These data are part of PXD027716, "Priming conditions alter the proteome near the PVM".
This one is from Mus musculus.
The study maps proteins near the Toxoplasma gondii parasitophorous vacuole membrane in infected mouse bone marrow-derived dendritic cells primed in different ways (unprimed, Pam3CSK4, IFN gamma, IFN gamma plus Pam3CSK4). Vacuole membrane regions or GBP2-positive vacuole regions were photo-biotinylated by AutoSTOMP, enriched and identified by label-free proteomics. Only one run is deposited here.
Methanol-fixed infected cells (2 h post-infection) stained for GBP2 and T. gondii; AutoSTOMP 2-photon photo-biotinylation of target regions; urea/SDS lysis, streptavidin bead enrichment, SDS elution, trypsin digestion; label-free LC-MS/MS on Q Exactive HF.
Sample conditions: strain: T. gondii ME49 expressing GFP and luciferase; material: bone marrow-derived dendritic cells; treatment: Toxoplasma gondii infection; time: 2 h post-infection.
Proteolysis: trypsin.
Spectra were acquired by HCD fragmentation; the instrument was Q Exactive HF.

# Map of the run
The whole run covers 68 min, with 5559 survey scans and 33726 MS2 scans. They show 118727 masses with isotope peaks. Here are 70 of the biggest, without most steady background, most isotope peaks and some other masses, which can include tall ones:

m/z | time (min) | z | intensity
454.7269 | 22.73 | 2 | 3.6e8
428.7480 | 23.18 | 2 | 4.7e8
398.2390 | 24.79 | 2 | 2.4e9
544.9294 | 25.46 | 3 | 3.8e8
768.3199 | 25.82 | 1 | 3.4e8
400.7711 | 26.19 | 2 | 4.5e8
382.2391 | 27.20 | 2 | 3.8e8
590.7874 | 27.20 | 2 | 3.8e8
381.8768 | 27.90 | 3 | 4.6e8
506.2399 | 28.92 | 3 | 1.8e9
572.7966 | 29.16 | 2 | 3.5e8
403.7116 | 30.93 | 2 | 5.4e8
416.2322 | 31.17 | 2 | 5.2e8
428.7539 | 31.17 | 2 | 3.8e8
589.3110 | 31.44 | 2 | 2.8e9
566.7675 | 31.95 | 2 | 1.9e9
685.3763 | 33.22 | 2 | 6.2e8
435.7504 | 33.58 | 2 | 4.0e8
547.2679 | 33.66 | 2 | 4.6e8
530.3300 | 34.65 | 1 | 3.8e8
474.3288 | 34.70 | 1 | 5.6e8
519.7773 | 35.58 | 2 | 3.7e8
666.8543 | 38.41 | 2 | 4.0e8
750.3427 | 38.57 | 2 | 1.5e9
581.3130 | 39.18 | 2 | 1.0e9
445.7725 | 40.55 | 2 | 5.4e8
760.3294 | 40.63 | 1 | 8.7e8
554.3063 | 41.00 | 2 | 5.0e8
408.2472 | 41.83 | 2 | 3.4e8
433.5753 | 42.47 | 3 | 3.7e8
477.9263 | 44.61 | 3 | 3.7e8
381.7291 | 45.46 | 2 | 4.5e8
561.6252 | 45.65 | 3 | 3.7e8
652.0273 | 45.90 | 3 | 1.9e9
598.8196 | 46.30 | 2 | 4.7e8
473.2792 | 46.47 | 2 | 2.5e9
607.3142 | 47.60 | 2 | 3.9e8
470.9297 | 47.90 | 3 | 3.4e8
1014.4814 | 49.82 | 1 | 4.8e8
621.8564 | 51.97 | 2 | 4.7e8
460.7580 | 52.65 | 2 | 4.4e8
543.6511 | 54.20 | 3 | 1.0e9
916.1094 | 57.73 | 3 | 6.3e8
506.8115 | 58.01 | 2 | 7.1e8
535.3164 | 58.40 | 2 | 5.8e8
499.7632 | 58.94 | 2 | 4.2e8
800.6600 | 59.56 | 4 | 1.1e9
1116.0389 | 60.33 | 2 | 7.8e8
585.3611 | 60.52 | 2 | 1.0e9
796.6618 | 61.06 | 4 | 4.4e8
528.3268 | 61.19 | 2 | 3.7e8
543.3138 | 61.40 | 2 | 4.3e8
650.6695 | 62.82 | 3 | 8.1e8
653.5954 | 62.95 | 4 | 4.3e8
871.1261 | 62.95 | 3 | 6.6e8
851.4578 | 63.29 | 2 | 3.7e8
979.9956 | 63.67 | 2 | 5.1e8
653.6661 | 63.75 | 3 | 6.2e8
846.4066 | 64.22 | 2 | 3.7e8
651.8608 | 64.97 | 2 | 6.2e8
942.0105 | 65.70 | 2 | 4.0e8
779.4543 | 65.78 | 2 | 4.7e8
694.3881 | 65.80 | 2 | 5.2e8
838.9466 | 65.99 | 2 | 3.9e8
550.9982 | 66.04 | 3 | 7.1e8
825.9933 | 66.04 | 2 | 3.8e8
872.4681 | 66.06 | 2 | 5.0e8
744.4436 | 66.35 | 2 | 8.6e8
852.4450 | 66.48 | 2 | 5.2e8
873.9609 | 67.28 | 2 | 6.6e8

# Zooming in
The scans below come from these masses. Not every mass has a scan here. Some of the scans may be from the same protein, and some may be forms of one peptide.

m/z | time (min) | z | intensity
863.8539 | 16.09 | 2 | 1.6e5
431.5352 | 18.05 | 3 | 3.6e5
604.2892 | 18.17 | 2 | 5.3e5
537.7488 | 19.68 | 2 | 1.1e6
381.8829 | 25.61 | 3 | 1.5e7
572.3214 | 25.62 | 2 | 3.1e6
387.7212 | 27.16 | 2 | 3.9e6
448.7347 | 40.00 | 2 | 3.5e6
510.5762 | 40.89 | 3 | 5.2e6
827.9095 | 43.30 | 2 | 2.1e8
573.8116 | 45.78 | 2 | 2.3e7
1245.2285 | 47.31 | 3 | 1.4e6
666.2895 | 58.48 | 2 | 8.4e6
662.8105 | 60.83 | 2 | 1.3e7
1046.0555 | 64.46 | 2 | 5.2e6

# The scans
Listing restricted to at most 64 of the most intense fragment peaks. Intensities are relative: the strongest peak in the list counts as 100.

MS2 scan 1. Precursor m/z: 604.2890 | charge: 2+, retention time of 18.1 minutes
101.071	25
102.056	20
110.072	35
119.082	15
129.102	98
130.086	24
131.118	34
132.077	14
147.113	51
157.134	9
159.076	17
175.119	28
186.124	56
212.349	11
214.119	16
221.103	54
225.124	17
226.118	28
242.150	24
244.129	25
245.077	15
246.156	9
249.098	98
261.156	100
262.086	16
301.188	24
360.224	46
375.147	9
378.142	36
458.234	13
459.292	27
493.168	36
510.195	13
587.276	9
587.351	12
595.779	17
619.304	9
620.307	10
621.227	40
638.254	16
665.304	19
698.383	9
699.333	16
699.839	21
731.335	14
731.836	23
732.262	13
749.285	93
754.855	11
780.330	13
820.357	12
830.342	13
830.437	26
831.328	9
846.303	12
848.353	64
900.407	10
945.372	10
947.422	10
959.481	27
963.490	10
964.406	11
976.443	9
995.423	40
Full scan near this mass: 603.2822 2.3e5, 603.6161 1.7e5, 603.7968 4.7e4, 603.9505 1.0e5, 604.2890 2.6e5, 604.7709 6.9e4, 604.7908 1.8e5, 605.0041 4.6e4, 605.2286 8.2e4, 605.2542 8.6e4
Match: [Gln->pyro-Glu]-QHEDQQVVNK
Certainty: firm
Peak labels: immonium Q 101.071, immonium E 102.056, immonium H 110.072, y(1)-H2O 129.102, y(1)-NH3 130.086, y(1) 147.113, internal-VN-CO 186.124, internal-VN 214.119, a(2) 221.103, y(2)-NH3 244.129, internal-ED 245.077, b(2) 249.098, y(2) 261.156, y(3) 360.224, b(6)^2+ 375.147, b(3) 378.142, y(4) 459.292, b(4) 493.168, internal-HEDQ 510.195, y(5) 587.351, parent-NH3^2+ 595.779, b(5) 621.227, y(6)-NH3 698.383, b(6)-NH3 732.262, b(6) 749.285, a(7) 820.357, b(7)-H2O 830.342, y(7) 830.437, b(7)-NH3 831.328, b(7) 848.353, b(8) 947.422, y(8) 959.481

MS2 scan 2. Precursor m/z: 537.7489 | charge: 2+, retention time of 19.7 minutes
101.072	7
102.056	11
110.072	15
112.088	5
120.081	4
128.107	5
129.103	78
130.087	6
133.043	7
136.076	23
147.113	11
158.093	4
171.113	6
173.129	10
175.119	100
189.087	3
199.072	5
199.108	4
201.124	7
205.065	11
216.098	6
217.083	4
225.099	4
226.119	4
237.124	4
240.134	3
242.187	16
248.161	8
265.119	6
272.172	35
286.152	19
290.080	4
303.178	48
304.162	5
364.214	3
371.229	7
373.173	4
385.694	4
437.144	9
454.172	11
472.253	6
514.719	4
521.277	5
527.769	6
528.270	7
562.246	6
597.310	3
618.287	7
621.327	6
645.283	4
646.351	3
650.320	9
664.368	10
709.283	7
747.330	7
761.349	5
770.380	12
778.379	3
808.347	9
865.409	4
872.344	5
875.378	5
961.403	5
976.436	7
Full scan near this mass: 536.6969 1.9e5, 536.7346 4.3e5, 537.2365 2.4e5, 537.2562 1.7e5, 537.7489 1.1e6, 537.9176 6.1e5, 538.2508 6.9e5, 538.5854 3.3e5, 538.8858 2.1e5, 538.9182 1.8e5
Match: LKESYC[Trioxidation]QR
Certainty: good
Peak labels: immonium Q 101.072, immonium E 102.056, immonium R-NH3 112.088, immonium Y 136.076, y(1)-NH3 158.093, y(1) 175.119, b(2) 242.187, y(2)-NH3 286.152, y(2) 303.178, b(3) 371.229, y(3)-NH3 437.144, y(3) 454.172, b(5) 621.327, y(7) 961.403

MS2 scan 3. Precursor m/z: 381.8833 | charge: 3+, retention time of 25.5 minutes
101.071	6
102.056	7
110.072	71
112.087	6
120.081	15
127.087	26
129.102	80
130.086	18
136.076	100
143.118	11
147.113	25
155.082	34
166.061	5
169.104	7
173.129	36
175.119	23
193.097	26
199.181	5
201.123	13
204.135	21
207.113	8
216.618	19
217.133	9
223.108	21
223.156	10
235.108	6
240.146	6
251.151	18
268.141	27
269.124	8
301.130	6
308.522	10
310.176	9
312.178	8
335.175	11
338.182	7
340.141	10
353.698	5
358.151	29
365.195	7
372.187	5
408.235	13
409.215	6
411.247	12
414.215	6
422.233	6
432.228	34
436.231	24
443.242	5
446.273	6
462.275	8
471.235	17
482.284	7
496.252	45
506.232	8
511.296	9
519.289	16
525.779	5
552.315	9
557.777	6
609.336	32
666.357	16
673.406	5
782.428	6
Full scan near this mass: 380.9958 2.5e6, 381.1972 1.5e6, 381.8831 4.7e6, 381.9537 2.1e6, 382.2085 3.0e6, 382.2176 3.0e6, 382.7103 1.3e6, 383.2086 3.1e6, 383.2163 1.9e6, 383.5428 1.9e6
Match: GYHLLKPMGK
Certainty: firm
Peak labels: immonium H 110.072, y(1)-H2O 129.102, y(1)-NH3 130.086, immonium Y 136.076, y(1) 147.113, a(2) 193.097, y(2) 204.135, y(4)^2+ 216.618, y(8)^3+ 308.522, y(3) 335.175, b(3)-H2O 340.141, b(3) 358.151, y(4)-H2O 414.215, y(4) 432.228, a(4) 443.242, y(8)^2+ 462.275, b(4) 471.235, y(6) 673.406

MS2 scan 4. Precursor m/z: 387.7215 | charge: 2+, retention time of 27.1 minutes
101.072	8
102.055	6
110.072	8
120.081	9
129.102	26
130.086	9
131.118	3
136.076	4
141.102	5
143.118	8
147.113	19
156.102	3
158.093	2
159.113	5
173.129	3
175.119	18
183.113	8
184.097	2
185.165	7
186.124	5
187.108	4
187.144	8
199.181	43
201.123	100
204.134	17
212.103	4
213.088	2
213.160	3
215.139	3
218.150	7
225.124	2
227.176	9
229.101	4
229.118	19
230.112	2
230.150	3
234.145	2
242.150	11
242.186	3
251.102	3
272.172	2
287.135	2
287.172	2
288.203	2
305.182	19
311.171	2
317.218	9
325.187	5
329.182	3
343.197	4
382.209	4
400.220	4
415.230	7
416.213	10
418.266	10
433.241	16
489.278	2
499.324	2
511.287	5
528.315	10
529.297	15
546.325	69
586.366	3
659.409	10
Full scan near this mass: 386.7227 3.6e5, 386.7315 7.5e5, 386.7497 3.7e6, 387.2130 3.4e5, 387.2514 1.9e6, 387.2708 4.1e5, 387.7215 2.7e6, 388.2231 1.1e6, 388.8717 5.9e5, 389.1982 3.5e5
Match: DLLQSAK
Certainty: firm
Peak labels: immonium Q 101.072, y(1)-H2O 129.102, y(1)-NH3 130.086, y(1) 147.113, internal-LL-CO 199.181, a(2) 201.123, y(2) 218.150, internal-LL 227.176, b(2) 229.118, internal-LQ 242.150, internal-QSA 287.135, y(3)-H2O 287.172, y(3) 305.182, internal-LQS-H2O 311.171, internal-LQS 329.182, internal-LQSA 400.220, y(4)-H2O 415.230, y(4)-NH3 416.213, y(4) 433.241, y(5)-H2O 528.315, y(5)-NH3 529.297, y(5) 546.325, y(6) 659.409

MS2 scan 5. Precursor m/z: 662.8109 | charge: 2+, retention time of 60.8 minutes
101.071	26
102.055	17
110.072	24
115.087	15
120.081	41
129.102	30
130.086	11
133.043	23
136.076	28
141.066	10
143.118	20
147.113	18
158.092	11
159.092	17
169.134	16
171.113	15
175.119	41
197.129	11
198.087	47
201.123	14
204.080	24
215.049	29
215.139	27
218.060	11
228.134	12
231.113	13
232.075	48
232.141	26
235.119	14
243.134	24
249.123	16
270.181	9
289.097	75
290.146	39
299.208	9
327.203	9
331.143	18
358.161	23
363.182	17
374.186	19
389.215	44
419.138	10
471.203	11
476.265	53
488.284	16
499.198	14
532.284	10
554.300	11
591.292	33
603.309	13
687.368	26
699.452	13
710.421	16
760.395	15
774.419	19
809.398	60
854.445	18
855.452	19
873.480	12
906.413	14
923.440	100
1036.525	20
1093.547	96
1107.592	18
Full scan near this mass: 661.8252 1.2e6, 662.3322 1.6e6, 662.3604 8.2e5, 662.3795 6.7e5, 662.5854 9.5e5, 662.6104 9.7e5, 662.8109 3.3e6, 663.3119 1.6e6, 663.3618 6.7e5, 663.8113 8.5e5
Match: AC[Carbamidomethyl]GLNFADLMGR
Certainty: firm
Peak labels: immonium F 120.081, immonium C(cam) 133.043, internal-GL-CO 143.118, y(1)-NH3 158.092, internal-GL 171.113, y(1) 175.119, a(2) 204.080, internal-C[Carbamidomethyl]G 218.060, internal-LN 228.134, b(2) 232.075, y(2) 232.141, b(3) 289.097, internal-C[Carbamidomethyl]GL 331.143, y(3) 363.182, y(4) 476.265, b(5)-NH3 499.198, y(5) 591.292, y(7) 809.398, y(8)-NH3 906.413, y(8) 923.440, y(9) 1036.525, y(10) 1093.547

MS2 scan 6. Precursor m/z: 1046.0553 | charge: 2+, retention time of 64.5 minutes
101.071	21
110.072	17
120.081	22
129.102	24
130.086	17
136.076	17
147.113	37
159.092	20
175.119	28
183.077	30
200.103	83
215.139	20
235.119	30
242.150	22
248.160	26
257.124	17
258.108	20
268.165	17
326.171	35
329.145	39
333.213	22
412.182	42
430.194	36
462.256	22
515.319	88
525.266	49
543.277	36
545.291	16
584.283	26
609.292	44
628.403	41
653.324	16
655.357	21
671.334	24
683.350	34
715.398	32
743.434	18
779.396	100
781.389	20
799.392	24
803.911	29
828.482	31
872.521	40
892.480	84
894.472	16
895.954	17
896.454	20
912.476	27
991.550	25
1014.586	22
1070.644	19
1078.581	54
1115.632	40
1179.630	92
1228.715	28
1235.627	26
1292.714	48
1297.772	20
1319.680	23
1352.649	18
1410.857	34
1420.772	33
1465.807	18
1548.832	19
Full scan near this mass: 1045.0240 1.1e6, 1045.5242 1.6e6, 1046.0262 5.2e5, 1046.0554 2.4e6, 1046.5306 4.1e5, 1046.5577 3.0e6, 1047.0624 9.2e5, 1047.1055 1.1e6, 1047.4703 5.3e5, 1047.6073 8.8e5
Match: AQETLQQLTSVLGLM[Oxidation]ESVK
Certainty: firm
Peak labels: immonium Q 101.071, y(1)-H2O 129.102, y(1)-NH3 130.086, y(1) 147.113, b(2)-NH3 183.077, b(2) 200.103, internal-TL 215.139, internal-LQ 242.150, internal-QQ 257.124, internal-QE 258.108, b(3) 329.145, y(3) 333.213, b(4)-H2O 412.182, b(4) 430.194, y(4) 462.256, b(5)-H2O 525.266, b(5) 543.277, y(5)-CH4SO 545.291, y(5) 609.292, b(6)-H2O 653.324, b(6) 671.334, y(7)-CH4SO 715.398, y(7) 779.396, b(7)-H2O 781.389, b(7) 799.392, y(8)-CH4SO 828.482, y(8) 892.480, b(8)-H2O 894.472, b(8) 912.476, y(9) 991.550, y(10)-CH4SO 1014.586, y(10) 1078.581, y(11)-CH4SO 1115.632, y(11) 1179.630, y(12)-CH4SO 1228.715, y(12) 1292.714, y(13) 1420.772, y(14) 1548.832

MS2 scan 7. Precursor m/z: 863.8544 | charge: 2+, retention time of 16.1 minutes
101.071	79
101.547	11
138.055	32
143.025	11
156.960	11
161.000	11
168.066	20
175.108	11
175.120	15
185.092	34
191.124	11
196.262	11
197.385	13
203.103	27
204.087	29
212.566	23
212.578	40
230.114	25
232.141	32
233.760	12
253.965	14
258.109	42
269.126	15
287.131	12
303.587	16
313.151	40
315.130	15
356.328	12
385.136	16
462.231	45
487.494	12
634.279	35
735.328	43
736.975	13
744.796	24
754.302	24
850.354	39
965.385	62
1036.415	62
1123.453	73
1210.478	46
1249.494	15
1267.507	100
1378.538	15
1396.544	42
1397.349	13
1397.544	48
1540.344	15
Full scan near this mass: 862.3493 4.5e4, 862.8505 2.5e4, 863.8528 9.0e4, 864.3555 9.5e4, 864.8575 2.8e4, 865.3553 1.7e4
Match: TTQEGSSADDTGDTEGR
Certainty: firm
Peak labels: immonium Q 101.071, a(2) 175.108, y(1) 175.120, b(2)-H2O 185.092, b(2) 203.103, internal-TQ 230.114, y(2) 232.141, internal-QE 258.109, b(3)-H2O 313.151, internal-QEG 315.130, y(4) 462.231, y(6) 634.279, y(7) 735.328, y(15)-NH3^2+ 754.302, y(8) 850.354, y(9) 965.385, y(10) 1036.415, y(11) 1123.453, y(12) 1210.478, y(13)-H2O 1249.494, y(13) 1267.507, y(14)-H2O 1378.538, y(14) 1396.544, y(14) 13C 1397.544

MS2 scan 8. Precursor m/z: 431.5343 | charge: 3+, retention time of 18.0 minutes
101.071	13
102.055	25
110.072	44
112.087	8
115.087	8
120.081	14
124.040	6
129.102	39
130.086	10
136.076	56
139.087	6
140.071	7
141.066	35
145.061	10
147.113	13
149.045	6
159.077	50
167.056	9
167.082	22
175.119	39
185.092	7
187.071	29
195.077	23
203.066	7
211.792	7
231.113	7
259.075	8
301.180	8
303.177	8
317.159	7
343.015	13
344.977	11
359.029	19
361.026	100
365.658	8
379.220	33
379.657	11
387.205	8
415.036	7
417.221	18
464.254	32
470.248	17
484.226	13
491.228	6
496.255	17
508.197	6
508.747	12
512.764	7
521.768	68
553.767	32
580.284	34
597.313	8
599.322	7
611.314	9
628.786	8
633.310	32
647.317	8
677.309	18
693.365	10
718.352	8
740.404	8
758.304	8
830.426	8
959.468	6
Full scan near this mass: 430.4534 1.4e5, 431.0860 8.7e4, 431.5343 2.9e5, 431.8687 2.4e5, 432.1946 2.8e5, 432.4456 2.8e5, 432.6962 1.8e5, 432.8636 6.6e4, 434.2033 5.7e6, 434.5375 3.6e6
Match: GEDSM[Oxidation]PESLRR
Certainty: good
Peak labels: immonium E 102.055, immonium R-NH3 112.087, a(2) 159.077, y(1) 175.119, b(2) 187.071, y(6)^2+ 379.220, y(8)-CH4SO^2+ 464.254, y(8)^2+ 496.255, y(9)-CH4SO^2+ 521.768, y(9)^2+ 553.767, y(6)-NH3 740.404

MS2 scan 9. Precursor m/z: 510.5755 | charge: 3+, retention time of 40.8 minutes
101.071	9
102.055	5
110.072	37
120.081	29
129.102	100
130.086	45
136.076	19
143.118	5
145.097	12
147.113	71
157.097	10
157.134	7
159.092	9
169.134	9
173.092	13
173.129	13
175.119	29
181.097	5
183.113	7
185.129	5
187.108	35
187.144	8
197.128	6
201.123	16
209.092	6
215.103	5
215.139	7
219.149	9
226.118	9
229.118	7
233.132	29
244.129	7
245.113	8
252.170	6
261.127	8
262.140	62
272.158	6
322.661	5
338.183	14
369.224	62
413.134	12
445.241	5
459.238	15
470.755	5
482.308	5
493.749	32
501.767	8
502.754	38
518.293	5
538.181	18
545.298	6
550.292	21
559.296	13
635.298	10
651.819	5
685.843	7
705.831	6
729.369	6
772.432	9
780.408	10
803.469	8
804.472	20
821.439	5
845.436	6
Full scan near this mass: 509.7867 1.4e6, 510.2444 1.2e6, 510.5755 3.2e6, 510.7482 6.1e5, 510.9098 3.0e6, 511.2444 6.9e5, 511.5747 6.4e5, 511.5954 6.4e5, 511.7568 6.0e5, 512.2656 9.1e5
Match: unassigned

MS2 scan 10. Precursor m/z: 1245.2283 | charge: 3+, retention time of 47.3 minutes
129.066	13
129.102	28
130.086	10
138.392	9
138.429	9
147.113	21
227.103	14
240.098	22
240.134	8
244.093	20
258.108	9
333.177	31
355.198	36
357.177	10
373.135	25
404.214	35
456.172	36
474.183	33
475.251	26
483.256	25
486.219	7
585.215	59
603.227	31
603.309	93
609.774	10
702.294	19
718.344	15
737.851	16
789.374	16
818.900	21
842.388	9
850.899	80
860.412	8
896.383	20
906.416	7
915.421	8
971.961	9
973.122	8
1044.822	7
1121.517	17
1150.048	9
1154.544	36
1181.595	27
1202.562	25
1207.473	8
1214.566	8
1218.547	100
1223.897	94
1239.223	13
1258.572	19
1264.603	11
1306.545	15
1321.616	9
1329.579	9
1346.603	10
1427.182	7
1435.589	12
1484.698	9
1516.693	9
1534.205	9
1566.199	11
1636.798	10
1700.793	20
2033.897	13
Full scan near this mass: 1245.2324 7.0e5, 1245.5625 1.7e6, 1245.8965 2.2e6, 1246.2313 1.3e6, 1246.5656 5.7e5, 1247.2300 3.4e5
Match: [Acetyl]-SQDTEVDM[Oxidation]KDVELNELEPEKQPM[Oxidation]NAADGAAAGEK
Certainty: firm
Peak labels: internal-GA 129.066, y(1)-H2O 129.102, y(1)-NH3 130.086, y(1) 147.113, internal-EP 227.103, b(2)-H2O 240.098, internal-QD 244.093, b(2) 258.108, y(3) 333.177, internal-PEK 355.198, internal-ELN 357.177, b(3) 373.135, y(4) 404.214, b(4)-H2O 456.172, b(4) 474.183, y(5) 475.251, internal-PEKQ 483.256, internal-ELNE 486.219, b(5)-H2O 585.215, b(5) 603.227, y(7) 603.309, y(13)^2+ 609.774, b(6) 702.294, y(15)^2+ 737.851, y(9) 789.374, y(17)-CH4SO^2+ 818.900, y(17)^2+ 850.899, y(10) 860.412, b(15)^2+ 896.383, y(18)-H2O^2+ 906.416, y(18)^2+ 915.421, y(19)^2+ 971.961, y(22)^2+ 1150.048, y(13)-CH4SO 1154.544, b(10) 1207.473, y(23)^2+ 1214.566, y(13) 1218.547, parent-CH4SO^3+ 1223.897, parent-H2O^3+ 1239.223, b(21)^2+ 1258.572, b(11) 1306.545, y(25)^2+ 1321.616, y(14)-NH3 1329.579, y(14) 1346.603, b(12) 1435.589, y(28)-CH4SO^2+ 1484.698, y(28)^2+ 1516.693, b(27)^2+ 1566.199, y(17)-CH4SO 1636.798, y(17) 1700.793, b(17) 2033.897

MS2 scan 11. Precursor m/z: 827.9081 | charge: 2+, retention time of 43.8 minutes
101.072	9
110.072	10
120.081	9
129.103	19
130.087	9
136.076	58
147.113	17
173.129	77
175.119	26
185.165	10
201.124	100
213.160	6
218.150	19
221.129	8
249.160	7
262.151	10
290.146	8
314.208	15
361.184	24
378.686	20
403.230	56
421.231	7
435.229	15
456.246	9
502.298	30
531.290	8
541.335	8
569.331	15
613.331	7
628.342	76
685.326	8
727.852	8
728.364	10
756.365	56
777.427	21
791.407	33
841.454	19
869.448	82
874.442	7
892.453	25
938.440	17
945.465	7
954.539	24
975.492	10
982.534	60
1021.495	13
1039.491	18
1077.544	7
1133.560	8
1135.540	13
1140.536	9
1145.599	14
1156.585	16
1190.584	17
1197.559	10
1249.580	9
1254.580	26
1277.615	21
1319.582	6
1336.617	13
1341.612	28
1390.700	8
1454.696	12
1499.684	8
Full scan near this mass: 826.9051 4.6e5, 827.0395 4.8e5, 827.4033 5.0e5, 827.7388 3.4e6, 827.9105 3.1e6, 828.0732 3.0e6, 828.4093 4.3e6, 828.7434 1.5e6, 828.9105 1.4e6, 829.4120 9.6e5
Match: no reliable match
Several fragments fit a peptide of similar m/z: TSRPENAIIYSNNEDFQVGQAK (3+), giving y(1) 147.113, y(2) 218.150, y(4) 403.230, y(5) 502.298, b(6) 685.326, b(7) 756.365, y(7) 777.427, b(8) 869.448, y(8) 892.453, b(9) 982.534, y(9) 1021.495, y(10) 1135.540, b(10) 1145.599, y(11) 1249.580, y(12) 1336.617, y(13) 1499.684

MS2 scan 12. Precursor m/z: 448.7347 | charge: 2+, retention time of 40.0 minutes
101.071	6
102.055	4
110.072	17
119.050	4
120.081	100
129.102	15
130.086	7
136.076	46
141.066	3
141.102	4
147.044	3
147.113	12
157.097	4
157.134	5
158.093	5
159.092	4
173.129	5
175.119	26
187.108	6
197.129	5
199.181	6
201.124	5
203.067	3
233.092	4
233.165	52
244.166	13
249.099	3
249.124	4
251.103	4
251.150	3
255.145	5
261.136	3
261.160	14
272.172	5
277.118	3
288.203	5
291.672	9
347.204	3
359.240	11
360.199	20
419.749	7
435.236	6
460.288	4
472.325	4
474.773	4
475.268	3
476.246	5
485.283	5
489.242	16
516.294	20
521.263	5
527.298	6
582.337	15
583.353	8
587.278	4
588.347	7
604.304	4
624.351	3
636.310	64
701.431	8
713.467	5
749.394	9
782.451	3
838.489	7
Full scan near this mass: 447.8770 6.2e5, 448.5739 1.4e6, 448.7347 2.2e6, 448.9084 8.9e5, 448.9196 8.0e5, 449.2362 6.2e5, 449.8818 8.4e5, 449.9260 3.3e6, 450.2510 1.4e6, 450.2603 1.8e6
Match: FLFEGQR
Certainty: firm
Peak labels: immonium Q 101.071, immonium E 102.055, immonium F 120.081, y(1)-NH3 158.093, y(1) 175.119, a(2) 233.165, internal-FE-CO 249.124, b(2) 261.160, internal-FE 277.118, y(3) 360.199, y(4) 489.242, y(5) 636.310, y(6) 749.394

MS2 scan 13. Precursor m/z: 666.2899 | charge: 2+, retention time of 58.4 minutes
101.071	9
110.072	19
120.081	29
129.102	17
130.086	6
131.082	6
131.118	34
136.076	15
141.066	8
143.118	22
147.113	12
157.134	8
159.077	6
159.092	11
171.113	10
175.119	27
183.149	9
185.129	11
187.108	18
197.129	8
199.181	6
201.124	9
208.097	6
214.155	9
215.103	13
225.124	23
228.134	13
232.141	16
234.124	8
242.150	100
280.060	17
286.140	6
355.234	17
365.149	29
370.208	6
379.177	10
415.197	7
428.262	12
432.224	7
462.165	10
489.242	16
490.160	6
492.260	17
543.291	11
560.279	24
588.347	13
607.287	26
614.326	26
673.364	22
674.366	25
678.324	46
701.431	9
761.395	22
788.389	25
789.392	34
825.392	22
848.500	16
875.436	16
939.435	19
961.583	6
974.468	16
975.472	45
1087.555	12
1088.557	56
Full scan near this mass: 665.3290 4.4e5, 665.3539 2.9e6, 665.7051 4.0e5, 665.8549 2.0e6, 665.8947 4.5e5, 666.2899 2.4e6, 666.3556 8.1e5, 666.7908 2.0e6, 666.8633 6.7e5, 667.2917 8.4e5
Match: AC[Trioxidation]GLNFADLM[Oxidation]GR
Certainty: good
Peak labels: immonium F 120.081, y(1) 175.119, y(2) 232.141, b(3) 280.060, y(3) 379.177, y(4)-CH4SO 428.262, internal-GLNF 432.224, b(5)-NH3 490.160, y(4) 492.260, y(5)-CH4SO 543.291, y(5) 607.287, y(6)-CH4SO 614.326, y(6) 678.324, y(7)-CH4SO 761.395, y(7) 825.392, y(8)-CH4SO 875.436, y(8) 939.435

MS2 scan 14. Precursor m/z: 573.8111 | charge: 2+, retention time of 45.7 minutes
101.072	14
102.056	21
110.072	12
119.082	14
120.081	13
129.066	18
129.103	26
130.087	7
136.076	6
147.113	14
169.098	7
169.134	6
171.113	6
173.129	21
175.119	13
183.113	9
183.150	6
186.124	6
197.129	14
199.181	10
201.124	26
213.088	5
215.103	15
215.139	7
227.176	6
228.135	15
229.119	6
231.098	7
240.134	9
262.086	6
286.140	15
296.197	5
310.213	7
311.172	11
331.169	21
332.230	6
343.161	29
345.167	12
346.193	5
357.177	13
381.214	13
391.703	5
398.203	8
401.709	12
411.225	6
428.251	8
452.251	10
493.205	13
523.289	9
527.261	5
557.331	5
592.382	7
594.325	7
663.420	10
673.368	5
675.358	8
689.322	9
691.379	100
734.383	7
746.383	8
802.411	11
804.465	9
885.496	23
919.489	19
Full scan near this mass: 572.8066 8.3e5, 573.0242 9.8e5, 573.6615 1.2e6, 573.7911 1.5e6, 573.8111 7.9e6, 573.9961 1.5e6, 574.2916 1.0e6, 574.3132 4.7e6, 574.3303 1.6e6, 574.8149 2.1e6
Match: GAVDIPAAASFK
Certainty: firm
Peak labels: a(2) 101.072, immonium F 120.081, b(2) 129.066, y(1)-H2O 129.103, y(1)-NH3 130.087, y(1) 147.113, b(3) 228.135, internal-PAA 240.134, internal-AVD 286.140, internal-PAAA 311.172, b(4) 343.161, y(7)^2+ 346.193, y(3) 381.214, internal-PAAAS 398.203, y(4) 452.251, y(5) 523.289, y(6) 594.325, y(7)-H2O 673.368, y(7) 691.379, y(8) 804.465, y(9) 919.489

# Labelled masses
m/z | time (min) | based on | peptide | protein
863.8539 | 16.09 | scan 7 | TTQEGSSADDTGDTEGR | Atrx
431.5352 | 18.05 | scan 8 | GEDSM[Oxidation]PESLRR | Gale
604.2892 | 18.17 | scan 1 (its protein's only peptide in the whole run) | [Gln->pyro-Glu]-QHEDQQVVNK | Erbin (rests on one peptide)
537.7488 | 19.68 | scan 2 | LKESYC[Trioxidation]QR | Sumo1
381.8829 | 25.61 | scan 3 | GYHLLKPMGK | Vat1
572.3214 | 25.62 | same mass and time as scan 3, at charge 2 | GYHLLKPMGK | Vat1
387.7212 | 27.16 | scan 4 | DLLQSAK | Slc3a2
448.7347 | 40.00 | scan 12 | FLFEGQR | Sumo1
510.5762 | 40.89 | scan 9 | no label | -
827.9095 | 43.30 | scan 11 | no label | -
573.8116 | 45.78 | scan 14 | GAVDIPAAASFK | Atic
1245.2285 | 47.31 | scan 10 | [Acetyl]-SQDTEVDM[Oxidation]KDVELNELEPEKQPM[Oxidation]NAADGAAAGEK | Slc3a2
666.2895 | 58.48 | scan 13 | AC[Trioxidation]GLNFADLM[Oxidation]GR | Vat1
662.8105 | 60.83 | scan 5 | AC[Carbamidomethyl]GLNFADLMGR | Vat1
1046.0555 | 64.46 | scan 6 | AQETLQQLTSVLGLM[Oxidation]ESVK | Plin3

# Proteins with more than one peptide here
- Scans 2 and 12: 2 peptides of Small ubiquitin-related modifier 1 (Sumo1, P63166). These scans cover residues 47-54 and 64-70 of its 101 residues.
- Scans 3, 5 and 13: 2 peptides of Synaptic vesicle membrane protein VAT-1 homolog (Vat1, Q62465). These scans cover residues 98-109 and 285-294 of its 406 residues.
- Scans 4 and 10: 2 peptides of Amino acid transporter heavy chain SLC3A2 (Slc3a2, P10852). These scans cover residues 2-35 and 185-191 of its 526 residues.